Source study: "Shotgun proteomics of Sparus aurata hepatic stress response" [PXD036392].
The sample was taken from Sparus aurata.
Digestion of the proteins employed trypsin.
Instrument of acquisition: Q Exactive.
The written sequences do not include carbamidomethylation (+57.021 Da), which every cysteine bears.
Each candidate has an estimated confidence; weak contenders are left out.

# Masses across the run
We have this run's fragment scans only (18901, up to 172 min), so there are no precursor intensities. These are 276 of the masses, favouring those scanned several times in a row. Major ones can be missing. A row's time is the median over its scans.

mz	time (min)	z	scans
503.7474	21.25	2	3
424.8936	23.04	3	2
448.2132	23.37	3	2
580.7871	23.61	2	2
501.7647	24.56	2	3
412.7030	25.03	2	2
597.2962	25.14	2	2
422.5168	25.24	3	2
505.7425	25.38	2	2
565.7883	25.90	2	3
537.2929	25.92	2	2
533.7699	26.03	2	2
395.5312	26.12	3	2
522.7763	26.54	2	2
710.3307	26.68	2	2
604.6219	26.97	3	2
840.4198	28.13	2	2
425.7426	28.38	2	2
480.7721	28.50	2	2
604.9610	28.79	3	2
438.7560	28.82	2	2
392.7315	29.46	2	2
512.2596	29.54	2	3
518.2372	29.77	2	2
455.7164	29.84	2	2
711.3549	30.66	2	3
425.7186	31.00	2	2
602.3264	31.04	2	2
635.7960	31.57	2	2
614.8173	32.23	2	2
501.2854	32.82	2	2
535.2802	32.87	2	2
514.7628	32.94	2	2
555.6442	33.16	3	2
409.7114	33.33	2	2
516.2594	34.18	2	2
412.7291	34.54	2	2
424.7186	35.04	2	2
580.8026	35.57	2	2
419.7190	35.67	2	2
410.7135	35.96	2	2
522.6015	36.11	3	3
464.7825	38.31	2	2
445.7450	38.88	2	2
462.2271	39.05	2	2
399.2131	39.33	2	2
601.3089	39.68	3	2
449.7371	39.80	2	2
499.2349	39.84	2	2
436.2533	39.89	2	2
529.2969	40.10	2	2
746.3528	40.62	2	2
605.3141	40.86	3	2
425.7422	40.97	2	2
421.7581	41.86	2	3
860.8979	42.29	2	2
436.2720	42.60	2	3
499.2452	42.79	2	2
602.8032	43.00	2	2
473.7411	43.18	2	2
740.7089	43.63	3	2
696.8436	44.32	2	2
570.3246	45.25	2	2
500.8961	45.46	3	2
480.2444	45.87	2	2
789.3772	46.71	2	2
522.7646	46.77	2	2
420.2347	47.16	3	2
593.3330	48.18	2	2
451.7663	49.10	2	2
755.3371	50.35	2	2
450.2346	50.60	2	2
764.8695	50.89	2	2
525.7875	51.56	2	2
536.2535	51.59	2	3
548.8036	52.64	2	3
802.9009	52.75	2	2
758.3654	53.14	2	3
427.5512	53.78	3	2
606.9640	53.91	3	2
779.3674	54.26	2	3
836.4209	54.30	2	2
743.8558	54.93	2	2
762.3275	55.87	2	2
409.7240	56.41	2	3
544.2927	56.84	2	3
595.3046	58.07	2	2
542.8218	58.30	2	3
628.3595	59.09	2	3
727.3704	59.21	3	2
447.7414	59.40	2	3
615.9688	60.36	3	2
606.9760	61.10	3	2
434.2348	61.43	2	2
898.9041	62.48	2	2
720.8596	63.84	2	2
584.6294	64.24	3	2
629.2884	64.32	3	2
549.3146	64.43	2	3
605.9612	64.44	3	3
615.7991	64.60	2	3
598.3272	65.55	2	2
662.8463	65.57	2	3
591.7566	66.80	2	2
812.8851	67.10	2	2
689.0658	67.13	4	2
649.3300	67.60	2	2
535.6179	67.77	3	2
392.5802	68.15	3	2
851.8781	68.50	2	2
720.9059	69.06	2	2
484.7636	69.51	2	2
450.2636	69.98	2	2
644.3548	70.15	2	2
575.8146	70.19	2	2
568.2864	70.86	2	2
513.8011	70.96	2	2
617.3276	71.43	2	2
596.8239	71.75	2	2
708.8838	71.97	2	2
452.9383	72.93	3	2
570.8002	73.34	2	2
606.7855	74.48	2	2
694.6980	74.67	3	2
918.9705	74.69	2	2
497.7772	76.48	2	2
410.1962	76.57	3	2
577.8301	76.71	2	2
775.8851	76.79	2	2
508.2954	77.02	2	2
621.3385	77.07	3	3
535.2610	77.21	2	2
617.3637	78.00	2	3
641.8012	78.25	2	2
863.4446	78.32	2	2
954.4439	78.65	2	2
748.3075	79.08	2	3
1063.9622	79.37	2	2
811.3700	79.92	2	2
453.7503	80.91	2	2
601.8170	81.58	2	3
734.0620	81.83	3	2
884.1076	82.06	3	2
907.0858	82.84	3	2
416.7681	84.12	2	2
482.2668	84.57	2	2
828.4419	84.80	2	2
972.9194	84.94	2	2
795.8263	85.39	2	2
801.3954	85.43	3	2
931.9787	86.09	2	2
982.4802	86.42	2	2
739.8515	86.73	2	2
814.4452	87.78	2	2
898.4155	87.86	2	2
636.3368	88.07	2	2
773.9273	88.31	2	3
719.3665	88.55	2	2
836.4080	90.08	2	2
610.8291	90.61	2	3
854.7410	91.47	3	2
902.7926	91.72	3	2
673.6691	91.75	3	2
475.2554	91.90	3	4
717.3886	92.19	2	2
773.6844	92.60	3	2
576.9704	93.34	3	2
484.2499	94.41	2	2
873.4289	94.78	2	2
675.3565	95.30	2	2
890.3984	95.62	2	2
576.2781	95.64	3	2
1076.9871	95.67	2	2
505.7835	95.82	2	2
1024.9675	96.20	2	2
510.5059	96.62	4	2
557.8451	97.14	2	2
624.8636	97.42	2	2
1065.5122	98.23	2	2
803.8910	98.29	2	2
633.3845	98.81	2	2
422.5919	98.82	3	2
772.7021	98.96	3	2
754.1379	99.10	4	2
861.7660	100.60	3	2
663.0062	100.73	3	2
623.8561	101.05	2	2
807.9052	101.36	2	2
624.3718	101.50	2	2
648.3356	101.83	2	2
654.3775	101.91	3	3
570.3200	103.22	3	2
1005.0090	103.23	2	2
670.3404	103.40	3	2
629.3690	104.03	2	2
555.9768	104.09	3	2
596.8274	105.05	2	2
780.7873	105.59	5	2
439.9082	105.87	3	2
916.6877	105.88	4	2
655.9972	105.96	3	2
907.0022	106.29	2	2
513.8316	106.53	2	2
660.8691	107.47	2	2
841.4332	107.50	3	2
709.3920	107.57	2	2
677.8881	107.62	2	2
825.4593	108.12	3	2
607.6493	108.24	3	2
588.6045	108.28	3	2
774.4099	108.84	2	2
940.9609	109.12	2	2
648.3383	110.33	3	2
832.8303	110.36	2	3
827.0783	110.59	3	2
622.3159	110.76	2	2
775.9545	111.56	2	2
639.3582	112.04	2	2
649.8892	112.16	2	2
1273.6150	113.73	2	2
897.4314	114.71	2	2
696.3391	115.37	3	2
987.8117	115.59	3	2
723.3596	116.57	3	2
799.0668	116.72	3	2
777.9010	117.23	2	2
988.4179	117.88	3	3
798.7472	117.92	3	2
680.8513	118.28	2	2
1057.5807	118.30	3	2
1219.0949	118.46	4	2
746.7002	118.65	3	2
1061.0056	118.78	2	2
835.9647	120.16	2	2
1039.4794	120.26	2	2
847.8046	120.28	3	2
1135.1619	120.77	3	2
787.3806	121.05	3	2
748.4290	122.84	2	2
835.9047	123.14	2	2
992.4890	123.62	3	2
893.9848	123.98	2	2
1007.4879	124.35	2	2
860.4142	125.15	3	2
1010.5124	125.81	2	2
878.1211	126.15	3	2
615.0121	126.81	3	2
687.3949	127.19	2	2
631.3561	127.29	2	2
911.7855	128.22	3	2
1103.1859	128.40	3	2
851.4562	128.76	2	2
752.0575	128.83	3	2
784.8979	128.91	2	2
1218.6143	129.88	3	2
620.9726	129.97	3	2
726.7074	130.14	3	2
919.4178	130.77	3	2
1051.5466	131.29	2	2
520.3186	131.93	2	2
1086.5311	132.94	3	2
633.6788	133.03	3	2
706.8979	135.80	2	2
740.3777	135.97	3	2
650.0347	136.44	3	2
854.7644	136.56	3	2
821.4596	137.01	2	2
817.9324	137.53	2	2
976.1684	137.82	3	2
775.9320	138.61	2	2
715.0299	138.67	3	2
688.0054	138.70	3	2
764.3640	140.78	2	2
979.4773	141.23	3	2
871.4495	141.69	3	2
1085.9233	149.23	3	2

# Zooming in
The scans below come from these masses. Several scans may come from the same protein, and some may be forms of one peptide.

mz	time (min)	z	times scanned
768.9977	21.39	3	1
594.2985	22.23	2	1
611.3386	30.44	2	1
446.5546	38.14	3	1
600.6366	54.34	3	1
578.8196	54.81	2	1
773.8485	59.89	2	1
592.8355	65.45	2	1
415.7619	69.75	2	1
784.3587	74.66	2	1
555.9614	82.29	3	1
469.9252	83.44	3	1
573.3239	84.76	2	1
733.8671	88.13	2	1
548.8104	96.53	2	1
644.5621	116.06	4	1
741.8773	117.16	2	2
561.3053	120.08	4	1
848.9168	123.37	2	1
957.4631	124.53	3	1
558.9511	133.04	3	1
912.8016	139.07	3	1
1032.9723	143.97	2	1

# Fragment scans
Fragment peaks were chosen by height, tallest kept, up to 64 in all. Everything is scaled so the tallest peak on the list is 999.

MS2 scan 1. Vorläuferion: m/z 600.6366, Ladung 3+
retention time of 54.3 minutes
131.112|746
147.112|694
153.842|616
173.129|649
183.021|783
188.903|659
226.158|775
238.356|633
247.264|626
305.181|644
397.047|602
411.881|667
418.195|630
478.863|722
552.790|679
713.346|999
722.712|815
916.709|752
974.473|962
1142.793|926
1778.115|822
Annotated peaks: y1 147.112; y3 305.181; y7 713.346; b9 974.473
Sequence: GTEQRPTGFLSYSATGK
ID confidence: probable, 90%
Not ruled out: nothing close
Source protein: Transferrin receptor protein 1 (LOC115573414, A0A671UQF5)

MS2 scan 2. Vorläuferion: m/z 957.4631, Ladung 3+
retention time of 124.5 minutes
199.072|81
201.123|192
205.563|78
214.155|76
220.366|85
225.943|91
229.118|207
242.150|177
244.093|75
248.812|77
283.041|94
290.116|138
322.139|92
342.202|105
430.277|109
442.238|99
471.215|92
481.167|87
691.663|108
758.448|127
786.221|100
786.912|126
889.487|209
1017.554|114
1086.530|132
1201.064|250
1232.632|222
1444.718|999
Annotated peaks: y4 430.277; y7 758.448; y8 889.487; y9 1017.554; y11 1232.632; y13 1444.718; y14²⁺ 786.912; y19²⁺ 1086.530; y21²⁺ 1201.064; b2 229.118; b3 342.202; a2 201.123; internal-LQ-CO 214.155; internal-LQ 242.150; internal-SAM 290.116; internal-YSA 322.139
Sequence: IDLQNDYSAMFKPDSQQMNTLALAR
ID confidence: probable, 90%
Not ruled out: nothing close
Source protein: Vitellogenin domain-containing protein (apobb.1, A0A671W882)

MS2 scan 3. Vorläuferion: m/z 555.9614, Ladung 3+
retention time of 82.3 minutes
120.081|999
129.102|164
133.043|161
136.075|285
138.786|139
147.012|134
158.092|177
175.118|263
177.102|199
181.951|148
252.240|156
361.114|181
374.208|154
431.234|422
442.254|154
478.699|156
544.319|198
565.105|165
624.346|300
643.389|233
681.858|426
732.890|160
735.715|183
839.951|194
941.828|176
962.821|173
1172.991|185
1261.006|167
Annotated peaks: y1 175.118; y4 431.234; y5 544.319; y6 643.389; y11²⁺ 624.346; y12²⁺ 681.858; y1-NH3 158.092; a2 177.102; imm(F) 120.081; imm(Y) 136.075
Sequence: GFVDADRYVVIGAQR
ID confidence: confident, 99%
Not ruled out: nothing close
Source protein: Transferrin receptor protein 1 (LOC115573414, A0A671UQF5)

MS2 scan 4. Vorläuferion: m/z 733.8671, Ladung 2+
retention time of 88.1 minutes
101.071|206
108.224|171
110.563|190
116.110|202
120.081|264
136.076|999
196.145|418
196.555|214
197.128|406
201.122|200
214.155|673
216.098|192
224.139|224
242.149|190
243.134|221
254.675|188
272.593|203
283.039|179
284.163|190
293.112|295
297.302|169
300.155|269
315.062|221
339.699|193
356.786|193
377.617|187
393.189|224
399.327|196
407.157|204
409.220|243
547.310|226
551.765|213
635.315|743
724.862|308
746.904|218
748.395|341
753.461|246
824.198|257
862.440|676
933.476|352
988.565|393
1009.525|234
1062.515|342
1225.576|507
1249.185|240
Annotated peaks: y3 409.220; y5 635.315; y6 748.395; y7 862.440; y8 933.476; y9 1062.515; y10 1225.576; b2 242.149; b2-H2O 224.139; a1 101.071; a2 214.155; precursor-H2O²⁺ 724.862; internal-YE 293.112; imm(F) 120.081; imm(Y) 136.076
Sequence: QLYEANLPESFR
ID confidence: confident, 99%
Not ruled out: nothing close
Source protein: Small ArfGAP 1 (SMAP1, A0A671TWZ4)

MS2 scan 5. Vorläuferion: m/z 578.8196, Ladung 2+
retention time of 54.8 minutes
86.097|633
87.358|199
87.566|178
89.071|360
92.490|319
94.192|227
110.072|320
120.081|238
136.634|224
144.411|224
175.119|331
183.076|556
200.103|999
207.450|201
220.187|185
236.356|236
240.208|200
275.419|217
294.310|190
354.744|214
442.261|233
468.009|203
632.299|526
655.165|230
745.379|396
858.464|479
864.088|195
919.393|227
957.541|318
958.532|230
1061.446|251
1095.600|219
Annotated peaks: y1 175.119; y5 632.299; y6 745.379; y7 858.464; y8 957.541; b2 200.103; b2-NH3 183.076; imm(L/I) 86.097
Sequence: AQVLLDNVER
ID confidence: confident, 99%
Not ruled out: nothing close
Source protein: Long-chain-fatty-acid--CoA ligase (acsl6, A0A671WKI2)

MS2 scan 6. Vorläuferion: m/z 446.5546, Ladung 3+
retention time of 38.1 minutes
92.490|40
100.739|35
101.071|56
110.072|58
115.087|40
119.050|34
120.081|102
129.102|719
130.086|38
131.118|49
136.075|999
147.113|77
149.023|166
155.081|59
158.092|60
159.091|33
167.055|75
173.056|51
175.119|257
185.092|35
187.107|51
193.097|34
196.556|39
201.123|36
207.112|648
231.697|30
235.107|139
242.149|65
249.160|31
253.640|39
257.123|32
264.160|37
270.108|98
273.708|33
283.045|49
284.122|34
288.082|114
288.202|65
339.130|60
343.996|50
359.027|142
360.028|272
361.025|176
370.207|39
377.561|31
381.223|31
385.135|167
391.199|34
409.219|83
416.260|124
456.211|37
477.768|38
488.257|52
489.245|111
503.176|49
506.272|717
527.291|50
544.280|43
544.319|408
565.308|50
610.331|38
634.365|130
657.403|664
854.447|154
Annotated peaks: -
Sequence: unknown

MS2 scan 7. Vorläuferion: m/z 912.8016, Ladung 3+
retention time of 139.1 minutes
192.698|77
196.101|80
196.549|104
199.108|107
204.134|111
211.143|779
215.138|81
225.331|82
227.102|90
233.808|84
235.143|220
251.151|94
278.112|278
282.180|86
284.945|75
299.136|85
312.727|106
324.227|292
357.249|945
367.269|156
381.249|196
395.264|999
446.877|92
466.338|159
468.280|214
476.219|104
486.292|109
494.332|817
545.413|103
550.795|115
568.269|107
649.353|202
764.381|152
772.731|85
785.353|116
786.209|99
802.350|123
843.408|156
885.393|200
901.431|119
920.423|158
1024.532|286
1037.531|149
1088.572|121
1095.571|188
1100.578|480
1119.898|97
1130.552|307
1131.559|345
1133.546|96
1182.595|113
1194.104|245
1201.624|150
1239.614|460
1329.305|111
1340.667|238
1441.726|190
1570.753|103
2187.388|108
Annotated peaks: y3 357.249; y4 486.292; y5 649.353; y6 764.381; y8 1024.532; y9 1095.571; y10 1182.595; y11 1239.614; y12 1340.667; y13 1441.726; y14 1570.753; b2 211.143; b3 324.227; b4 395.264; b5 494.332; y4-H2O 468.280; a4 367.269; a5 466.338; internal-PT 199.108; internal-EP 227.102; internal-IAVP 381.249
Sequence: PLIAVPTTAGTGSETTGSAIFDYEPLK
ID confidence: confident, 99%
Not ruled out: nothing close
Source protein: Hydroxyacid-oxoacid transhydrogenase, mitochondrial (ADHFE1, A0A671TVC4)

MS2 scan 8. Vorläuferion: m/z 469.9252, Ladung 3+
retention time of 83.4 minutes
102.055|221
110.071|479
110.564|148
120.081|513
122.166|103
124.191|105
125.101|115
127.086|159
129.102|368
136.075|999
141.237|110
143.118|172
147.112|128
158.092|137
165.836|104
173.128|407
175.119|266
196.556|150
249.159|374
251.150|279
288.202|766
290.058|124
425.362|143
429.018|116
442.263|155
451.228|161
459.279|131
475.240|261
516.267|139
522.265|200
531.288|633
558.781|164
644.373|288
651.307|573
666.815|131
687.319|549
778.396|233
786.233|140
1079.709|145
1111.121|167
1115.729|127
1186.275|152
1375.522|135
Annotated peaks: y1 175.119; y2 288.202; y5 531.288; y6 644.373; b2 251.150; b4 451.228; b5 522.265; b6 651.307; y1-NH3 158.092; imm(E) 102.055; imm(H) 110.071
Sequence: HLEAAEILGADIR
ID confidence: confident, 99%
Not ruled out: nothing close
Source protein: Hydroxyacid-oxoacid transhydrogenase, mitochondrial (ADHFE1, A0A671TVC4)

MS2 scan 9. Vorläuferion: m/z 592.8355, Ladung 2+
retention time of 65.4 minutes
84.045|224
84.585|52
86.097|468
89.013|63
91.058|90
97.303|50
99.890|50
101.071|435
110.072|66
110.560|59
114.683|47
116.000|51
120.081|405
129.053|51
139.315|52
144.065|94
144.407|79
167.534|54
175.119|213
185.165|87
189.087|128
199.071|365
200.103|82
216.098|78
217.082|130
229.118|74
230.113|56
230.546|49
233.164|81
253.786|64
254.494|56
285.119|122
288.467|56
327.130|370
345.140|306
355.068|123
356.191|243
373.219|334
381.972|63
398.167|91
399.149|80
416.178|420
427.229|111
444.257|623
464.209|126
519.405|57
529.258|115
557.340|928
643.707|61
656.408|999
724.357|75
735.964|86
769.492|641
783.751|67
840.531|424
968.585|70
Annotated peaks: y1 175.119; y3 373.219; y4 444.257; y5 557.340; y6 656.408; y7 769.492; y8 840.531; y9 968.585; b2 217.082; b3 345.140; b4 416.178; b5 529.258; y3-NH3 356.191; y4-NH3 427.229; b2-H2O 199.071; b3-H2O 327.130; b4-H2O 398.167; b4-NH3 399.149; a2 189.087; internal-QA 200.103; internal-TQ 230.113; imm(Q-NH3) 84.045; imm(L/I) 86.097; imm(Q) 101.071
Sequence: DTQALVLAPTR
ID confidence: confident, 99%
Not ruled out: nothing close
Source protein: RNA helicase (LOC115589498, A0A671XKQ0)

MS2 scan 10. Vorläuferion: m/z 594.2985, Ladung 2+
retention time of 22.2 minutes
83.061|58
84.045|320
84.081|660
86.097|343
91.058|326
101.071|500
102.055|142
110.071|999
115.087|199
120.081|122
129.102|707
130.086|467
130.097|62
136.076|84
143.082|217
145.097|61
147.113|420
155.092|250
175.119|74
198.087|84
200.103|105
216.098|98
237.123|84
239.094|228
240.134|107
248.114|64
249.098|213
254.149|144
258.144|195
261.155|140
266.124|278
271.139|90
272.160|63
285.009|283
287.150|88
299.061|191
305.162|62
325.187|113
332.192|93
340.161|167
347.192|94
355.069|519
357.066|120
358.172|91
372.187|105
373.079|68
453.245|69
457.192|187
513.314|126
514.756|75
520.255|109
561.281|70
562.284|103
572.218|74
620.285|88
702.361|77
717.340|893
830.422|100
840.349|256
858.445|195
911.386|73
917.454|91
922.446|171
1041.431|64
Annotated peaks: y1 147.113; y2 261.155; y5 620.285; y6 717.340; y7 830.422; y8 917.454; b2 143.082; b3 271.139; b4 358.172; y1-H2O 129.102; y1-NH3 130.086; y3-H2O 372.187; b4-H2O 340.161; b5-H2O 453.245; a2 115.087; internal-PTEE 457.192; imm(E-H2O) 84.045; imm(K-NH3) 84.081; imm(L/I) 86.097; imm(Q) 101.071; imm(E) 102.055
Sequence: AAQSLPTEENK
ID confidence: confident, 99%
Not ruled out: nothing close
Source protein: Adenosine deaminase RNA specific (adar, A0A671WCS5)

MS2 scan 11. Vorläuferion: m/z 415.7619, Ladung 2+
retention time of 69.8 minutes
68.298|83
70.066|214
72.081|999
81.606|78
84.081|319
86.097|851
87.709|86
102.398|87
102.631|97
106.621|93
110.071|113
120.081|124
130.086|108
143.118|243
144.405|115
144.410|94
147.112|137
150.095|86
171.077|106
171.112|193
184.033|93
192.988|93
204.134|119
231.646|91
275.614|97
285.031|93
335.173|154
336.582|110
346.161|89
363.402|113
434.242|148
Annotated peaks: y1 147.112; y2 204.134; y3 335.173; y4 434.242; b2 171.112; y1-NH3 130.086; a2 143.118; imm(V) 72.081; imm(K-NH3) 84.081; imm(L/I) 86.097
Sequence: VALLVMGK
ID confidence: confident, 99%
Not ruled out: nothing close
Source protein: Hexose-6-phosphate dehydrogenase/glucose 1-dehydrogenase (H6PD, A0A671WC99)

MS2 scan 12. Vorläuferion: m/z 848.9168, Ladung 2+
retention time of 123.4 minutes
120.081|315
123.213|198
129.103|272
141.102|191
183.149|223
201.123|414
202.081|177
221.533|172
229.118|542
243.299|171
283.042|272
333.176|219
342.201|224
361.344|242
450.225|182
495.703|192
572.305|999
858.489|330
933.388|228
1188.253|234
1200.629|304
Annotated peaks: y3 333.176; b2 229.118; b3 342.201; y1-H2O 129.103; a2 201.123; imm(F) 120.081
Sequence: DILTTTEQTFDVDAK
ID confidence: possible, 60%
Not ruled out: anything else (possible, 40%)
Source protein: Vitellogenin domain-containing protein (apobb.1, A0A671W882), if the peptide is right

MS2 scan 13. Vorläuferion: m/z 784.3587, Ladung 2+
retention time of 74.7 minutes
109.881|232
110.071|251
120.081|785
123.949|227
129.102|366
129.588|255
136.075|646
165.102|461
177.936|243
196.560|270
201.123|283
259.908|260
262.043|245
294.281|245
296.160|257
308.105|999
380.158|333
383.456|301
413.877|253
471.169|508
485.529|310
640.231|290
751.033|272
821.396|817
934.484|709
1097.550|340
Annotated peaks: y9 821.396; y10 934.484; y11 1097.550; b2 308.105; b3 471.169; y1-H2O 129.102; imm(F) 120.081; imm(Y) 136.075
Sequence: FCYYIGATSDAATK
ID confidence: probable, 90%
Not ruled out: nothing close
Source protein: Mesencephalic astrocyte-derived neurotrophic factor (MANF, A0A671W811)

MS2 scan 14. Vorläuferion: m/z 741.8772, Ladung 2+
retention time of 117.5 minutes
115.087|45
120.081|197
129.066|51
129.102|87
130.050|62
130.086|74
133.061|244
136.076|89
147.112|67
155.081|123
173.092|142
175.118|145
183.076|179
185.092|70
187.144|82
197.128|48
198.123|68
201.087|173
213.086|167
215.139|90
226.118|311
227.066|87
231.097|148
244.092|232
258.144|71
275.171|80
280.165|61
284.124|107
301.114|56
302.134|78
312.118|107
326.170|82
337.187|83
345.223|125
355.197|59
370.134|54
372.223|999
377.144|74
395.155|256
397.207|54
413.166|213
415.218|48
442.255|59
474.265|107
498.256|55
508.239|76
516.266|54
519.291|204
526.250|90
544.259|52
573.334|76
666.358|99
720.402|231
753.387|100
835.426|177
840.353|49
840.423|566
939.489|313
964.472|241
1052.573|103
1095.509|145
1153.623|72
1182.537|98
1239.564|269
Annotated peaks: y1 147.112; y2 275.171; y3 372.223; y4 519.291; y5 666.358; y6 753.387; y7 840.423; y8 939.489; y9 1052.573; y10 1153.623; b2 201.087; b5 544.259; y1-H2O 129.102; y1-NH3 130.086; y2-NH3 258.144; y3-NH3 355.197; b2-H2O 183.076; b3-H2O 312.118; b4-H2O 413.166; b5-H2O 526.250; a2 173.092; a3 302.134; a5 516.266; internal-TL-CO 187.144; internal-TL-H2O 197.128; internal-PQ-CO 198.123; internal-ET-H2O 213.086; internal-TL 215.139; internal-PQ 226.118; internal-ET 231.097; internal-AETL 415.218; imm(F) 120.081
Sequence: EAETLVSSFFPQK
ID confidence: confident, 99%
Not ruled out: nothing close
Source protein: Proteasome activator complex subunit 1 (PSME1, A0A671VJZ2)

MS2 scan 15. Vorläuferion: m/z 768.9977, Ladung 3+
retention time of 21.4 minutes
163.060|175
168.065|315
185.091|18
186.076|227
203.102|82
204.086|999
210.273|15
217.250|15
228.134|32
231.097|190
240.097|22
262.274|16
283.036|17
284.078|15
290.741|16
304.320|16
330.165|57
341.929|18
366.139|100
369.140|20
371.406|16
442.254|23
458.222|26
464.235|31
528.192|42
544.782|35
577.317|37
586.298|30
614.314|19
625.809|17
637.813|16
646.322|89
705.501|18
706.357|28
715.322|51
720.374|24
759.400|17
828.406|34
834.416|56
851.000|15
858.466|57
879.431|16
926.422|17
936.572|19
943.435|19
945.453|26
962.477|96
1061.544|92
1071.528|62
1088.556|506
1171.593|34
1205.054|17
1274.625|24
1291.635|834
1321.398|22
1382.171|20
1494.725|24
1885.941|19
Annotated peaks: y6 759.400; y7 858.466; b2 231.097; b3 330.165; b4 458.222; b6 715.322; b7 828.406; y5-NH3 614.314; a2 203.102; HexNAc-2H2O oxonium 168.065; HexNAc-H2O oxonium 186.076; HexNAc oxonium 204.086; HexHexNAc oxonium 366.139; Hex2HexNAc oxonium 528.192; Y0²⁺ 544.782; Y1²⁺ 646.322; Y0 1088.556; Y1 1291.635; Y2 1494.725; internal-VQ 228.134
Sequence: TEVQQELN(HexNAc2Hex5)K
ID confidence: probable, 90%
Not ruled out: nothing close
Source protein: Hexose-6-phosphate dehydrogenase/glucose 1-dehydrogenase (H6PD, A0A671WC99)

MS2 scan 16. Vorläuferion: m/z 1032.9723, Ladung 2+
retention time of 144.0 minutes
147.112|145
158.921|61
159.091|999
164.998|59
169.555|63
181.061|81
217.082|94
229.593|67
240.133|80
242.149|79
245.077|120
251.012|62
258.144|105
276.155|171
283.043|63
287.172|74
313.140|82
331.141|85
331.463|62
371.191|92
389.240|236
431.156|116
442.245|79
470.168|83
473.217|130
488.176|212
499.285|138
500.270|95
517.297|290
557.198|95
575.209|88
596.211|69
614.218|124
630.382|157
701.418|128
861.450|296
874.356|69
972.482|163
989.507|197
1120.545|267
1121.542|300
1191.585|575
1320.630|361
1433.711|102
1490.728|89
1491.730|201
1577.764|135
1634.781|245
Annotated peaks: y1 147.112; y2 276.155; y3 389.240; y4 517.297; y5 630.382; y6 701.418; y7 861.450; y8 989.507; y9 1120.545; y10 1191.585; y11 1320.630; y12 1433.711; y13 1490.728; y14 1577.764; y15 1634.781; b2 245.077; b3 431.156; b4 488.176; b5 575.209; b8 874.356; y2-H2O 258.144; y4-H2O 499.285; y4-NH3 500.270; y8-NH3 972.482; b4-H2O 470.168; b5-H2O 557.198; b6-H2O 614.218; a2 217.082; internal-LQ 242.149; internal-WGS 331.141; internal-QLE 371.191; internal-QCAL 473.217; imm(W) 159.091; y9+i 1121.542
Sequence: DEWGSGLEAMQCALQLEK
ID confidence: confident, 99%
Not ruled out: nothing close
Source protein: Ferritin (LOC115576013, A0A671X9N9)

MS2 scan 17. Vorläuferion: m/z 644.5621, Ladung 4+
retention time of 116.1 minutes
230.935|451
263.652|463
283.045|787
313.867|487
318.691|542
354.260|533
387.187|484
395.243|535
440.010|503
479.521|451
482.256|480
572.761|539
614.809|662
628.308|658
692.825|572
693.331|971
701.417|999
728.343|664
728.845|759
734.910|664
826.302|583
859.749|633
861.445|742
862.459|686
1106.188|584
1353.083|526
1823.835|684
Annotated peaks: y6 701.417; y7 861.445; b11²⁺ 628.308; b12²⁺ 692.825; b13²⁺ 728.343; internal-SGLE 387.187; b13²⁺+i 728.845
Sequence: KPERDEWGSGLEAMQCALQLEK
ID confidence: possible, 60%
Not ruled out: anything else (possible, 40%)
Source protein: Ferritin (LOC115576013, A0A671X9N9), if the peptide is right

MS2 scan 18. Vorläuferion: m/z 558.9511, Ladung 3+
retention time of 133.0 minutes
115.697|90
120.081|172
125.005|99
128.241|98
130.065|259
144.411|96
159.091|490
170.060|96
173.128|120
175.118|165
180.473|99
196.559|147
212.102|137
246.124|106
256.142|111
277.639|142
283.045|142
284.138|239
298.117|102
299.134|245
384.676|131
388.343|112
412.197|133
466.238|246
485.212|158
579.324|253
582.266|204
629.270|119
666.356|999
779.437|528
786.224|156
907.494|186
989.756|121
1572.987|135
Annotated peaks: y1 175.118; y3 466.238; y4 579.324; y5 666.356; y6 779.437; y7 907.494; b2 212.102; b3 299.134; b4 485.212; b5 582.266; internal-WP-CO 256.142; internal-WP 284.138; internal-PWQ 412.197; imm(W) 159.091
Sequence: PNSWPWQISLQYR
ID confidence: confident, 99%
Not ruled out: nothing close
Source protein: pancreatic elastase (CELA1, A0A671UE78)

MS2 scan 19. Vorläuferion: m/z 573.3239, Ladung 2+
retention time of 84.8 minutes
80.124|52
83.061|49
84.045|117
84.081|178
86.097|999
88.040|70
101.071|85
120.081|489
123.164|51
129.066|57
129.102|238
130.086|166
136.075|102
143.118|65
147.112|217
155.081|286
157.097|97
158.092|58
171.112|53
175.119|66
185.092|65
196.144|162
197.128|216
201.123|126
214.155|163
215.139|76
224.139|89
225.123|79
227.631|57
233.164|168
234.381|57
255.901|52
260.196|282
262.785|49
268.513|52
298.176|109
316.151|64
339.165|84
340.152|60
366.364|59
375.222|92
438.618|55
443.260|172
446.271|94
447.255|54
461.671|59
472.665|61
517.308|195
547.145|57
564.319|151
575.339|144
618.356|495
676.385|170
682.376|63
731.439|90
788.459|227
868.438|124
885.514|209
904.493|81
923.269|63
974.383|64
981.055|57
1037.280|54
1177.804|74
Annotated peaks: y1 147.112; y2 260.196; y3 375.222; y5 575.339; y6 676.385; y8 904.493; y1-H2O 129.102; y1-NH3 130.086; b2-H2O 224.139; b2-NH3 225.123; b3-H2O 339.165; b3-NH3 340.152; b8-H2O 868.438; a1 101.071; a2 214.155; precursor-H2O²⁺ 564.319; internal-TVD 316.151; imm(Q-NH3) 84.045; imm(K-NH3) 84.081; imm(L/I) 86.097; imm(D) 88.040
Sequence: QLDLTTVDLK
ID confidence: confident, 98%
Not ruled out: nothing close
Source protein: Mesencephalic astrocyte-derived neurotrophic factor (MANF, A0A671W811)

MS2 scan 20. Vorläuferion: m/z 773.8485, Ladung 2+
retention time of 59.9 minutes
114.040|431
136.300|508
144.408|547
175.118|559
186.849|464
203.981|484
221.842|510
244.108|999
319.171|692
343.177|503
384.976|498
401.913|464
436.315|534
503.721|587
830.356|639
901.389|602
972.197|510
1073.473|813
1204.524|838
Annotated peaks: y1 175.118; y3 319.171; y7 830.356; y8 901.389; y10 1073.473; y11 1204.524; b2 244.108; b3 343.177
Sequence: GWVMTAAHCVDSGR
ID confidence: confident, 99%
Not ruled out: nothing close
Source protein: pancreatic elastase (CELA1, A0A671UE78)

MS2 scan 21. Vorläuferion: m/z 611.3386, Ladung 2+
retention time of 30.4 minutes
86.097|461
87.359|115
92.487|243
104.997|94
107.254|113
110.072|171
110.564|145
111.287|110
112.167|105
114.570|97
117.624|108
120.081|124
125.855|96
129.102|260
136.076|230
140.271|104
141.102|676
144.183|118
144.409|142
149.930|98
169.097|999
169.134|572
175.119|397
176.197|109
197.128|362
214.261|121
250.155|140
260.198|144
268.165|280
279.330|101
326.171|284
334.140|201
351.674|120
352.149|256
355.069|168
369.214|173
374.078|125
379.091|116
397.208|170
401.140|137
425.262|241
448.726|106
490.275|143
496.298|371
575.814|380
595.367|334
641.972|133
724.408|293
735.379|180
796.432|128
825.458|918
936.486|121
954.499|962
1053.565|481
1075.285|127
Annotated peaks: y1 175.119; y3 425.262; y4 496.298; y5 595.367; y6 724.408; y7 825.458; y8 954.499; y9 1053.565; y10²⁺ 575.814; b2 169.097; b3 268.165; b4 397.208; y8-H2O 936.486; b3-H2O 250.155; a2 141.102; a4 369.214; internal-PV-CO 169.134; internal-PV 197.128; internal-PVE 326.171; imm(L/I) 86.097; imm(H) 110.072
Sequence: APVETEVAIHR
ID confidence: probable, 90%
Not ruled out: nothing close
Source protein: Small ribosomal subunit protein uS10 (RPS20, A0A671TXT6)

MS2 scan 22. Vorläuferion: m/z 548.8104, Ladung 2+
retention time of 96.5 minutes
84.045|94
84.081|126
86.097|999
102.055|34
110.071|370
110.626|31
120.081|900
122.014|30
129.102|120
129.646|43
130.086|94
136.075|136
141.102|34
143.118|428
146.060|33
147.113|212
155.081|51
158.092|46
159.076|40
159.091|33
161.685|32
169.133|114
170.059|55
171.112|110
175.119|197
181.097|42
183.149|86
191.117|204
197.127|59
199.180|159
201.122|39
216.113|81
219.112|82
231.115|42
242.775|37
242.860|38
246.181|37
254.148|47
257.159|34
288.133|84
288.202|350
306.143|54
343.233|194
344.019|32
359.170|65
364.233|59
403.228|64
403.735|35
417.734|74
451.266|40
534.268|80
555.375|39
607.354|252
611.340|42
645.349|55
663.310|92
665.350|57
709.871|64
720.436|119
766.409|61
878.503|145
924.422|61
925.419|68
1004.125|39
Annotated peaks: y1 175.119; y2 288.202; y3 451.266; y5 607.354; y6 720.436; y8 878.503; b2 219.112; b3 306.143; y1-NH3 158.092; b3-H2O 288.133; b4-H2O 359.170; a2 191.117; internal-LG-CO 143.118; internal-AS 159.076; internal-LG 171.112; imm(L/I) 86.097; imm(F) 120.081; imm(Y) 136.075
Sequence: FASALGVYLR
ID confidence: confident, 99%
Not ruled out: nothing close
Source protein: 6-phosphofructo-2-kinase/fructose-2, 6-bisphosphatase (Q9YGX7)

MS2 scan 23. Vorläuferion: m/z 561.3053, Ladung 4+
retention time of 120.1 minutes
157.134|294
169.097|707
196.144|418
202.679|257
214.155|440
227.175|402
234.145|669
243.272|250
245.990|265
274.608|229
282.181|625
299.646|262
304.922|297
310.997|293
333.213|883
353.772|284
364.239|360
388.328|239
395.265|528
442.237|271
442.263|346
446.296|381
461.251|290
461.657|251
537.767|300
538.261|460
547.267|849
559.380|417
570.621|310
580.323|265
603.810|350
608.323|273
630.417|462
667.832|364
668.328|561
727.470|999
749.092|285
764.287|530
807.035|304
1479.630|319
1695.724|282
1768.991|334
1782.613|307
Annotated peaks: y2 234.145; y3 333.213; y4 446.296; y5 559.380; y6 630.417; y7 727.470; y7²⁺ 364.239; b5-NH3 608.323; b10-NH3²⁺ 547.267; b11-NH3²⁺ 603.810; b12-H2O²⁺ 667.832; b12-NH3²⁺ 668.328; a2 214.155; internal-PA 169.097; internal-IL 227.175; internal-PAI 282.181; internal-PAIL 395.265
Sequence: QIVFHFGHGSLEYPAILVSK
ID confidence: probable, 90%
Not ruled out: nothing close
Source protein: Hexose-6-phosphate dehydrogenase/glucose 1-dehydrogenase (H6PD, A0A671WC99)

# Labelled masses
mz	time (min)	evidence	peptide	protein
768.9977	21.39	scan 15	TEVQQELN(HexNAc2Hex5)K	H6PD
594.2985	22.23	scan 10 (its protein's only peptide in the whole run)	AAQSLPTEENK	adar (rests on one peptide)
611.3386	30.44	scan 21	APVETEVAIHR	RPS20
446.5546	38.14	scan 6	unassigned	-
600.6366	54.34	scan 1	GTEQRPTGFLSYSATGK	Transferrin receptor protein 1 (A0A671UQF5)
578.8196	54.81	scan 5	AQVLLDNVER	acsl6
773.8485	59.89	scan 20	GWVMTAAHCVDSGR	CELA1
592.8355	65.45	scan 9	DTQALVLAPTR	RNA helicase (A0A671XKQ0)
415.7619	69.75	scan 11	VALLVMGK	H6PD
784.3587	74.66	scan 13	FCYYIGATSDAATK	MANF
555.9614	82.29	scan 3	GFVDADRYVVIGAQR	Transferrin receptor protein 1 (A0A671UQF5)
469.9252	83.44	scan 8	HLEAAEILGADIR	ADHFE1
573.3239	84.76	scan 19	QLDLTTVDLK	MANF
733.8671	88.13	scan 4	QLYEANLPESFR	SMAP1
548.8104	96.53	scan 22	FASALGVYLR	6-phosphofructo-2-kinase/fructose-2, 6-bisphosphatase (Q9YGX7)
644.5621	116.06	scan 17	KPERDEWGSGLEAMQCALQLEK (uncertain)	Ferritin (A0A671X9N9), if the peptide is right
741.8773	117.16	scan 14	EAETLVSSFFPQK	PSME1
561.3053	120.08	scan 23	QIVFHFGHGSLEYPAILVSK	H6PD
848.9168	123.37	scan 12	DILTTTEQTFDVDAK (uncertain)	apobb.1, if the peptide is right
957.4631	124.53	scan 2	IDLQNDYSAMFKPDSQQMNTLALAR	apobb.1
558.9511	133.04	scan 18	PNSWPWQISLQYR	CELA1
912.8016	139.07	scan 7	PLIAVPTTAGTGSETTGSAIFDYEPLK	ADHFE1
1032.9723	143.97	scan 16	DEWGSGLEAMQCALQLEK	Ferritin (A0A671X9N9)

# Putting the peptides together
- Scans 1 and 3: 2 peptides of Transferrin receptor protein 1 (LOC115573414, A0A671UQF5). These scans cover residues 208-224 and 392-406 of its 771 residues.
- Scans 7 and 8: 2 peptides of Hydroxyacid-oxoacid transhydrogenase, mitochondrial (ADHFE1, A0A671TVC4). These scans cover residues 212-238 and 412-424 of its 499 residues.
- Scans 11, 15 and 23: 3 peptides of Hexose-6-phosphate dehydrogenase/glucose 1-dehydrogenase (H6PD, A0A671WC99). These scans cover residues 323-331, 397-416 and 737-744 of its 786 residues.
- Scans 13 and 19: 2 peptides of Mesencephalic astrocyte-derived neurotrophic factor (MANF, A0A671W811). These scans cover residues 72-85 and 122-131 of its 180 residues.
- Scans 18 and 20: 2 peptides of pancreatic elastase (CELA1, A0A671UE78). These scans cover residues 40-52 and 69-82 of its 268 residues.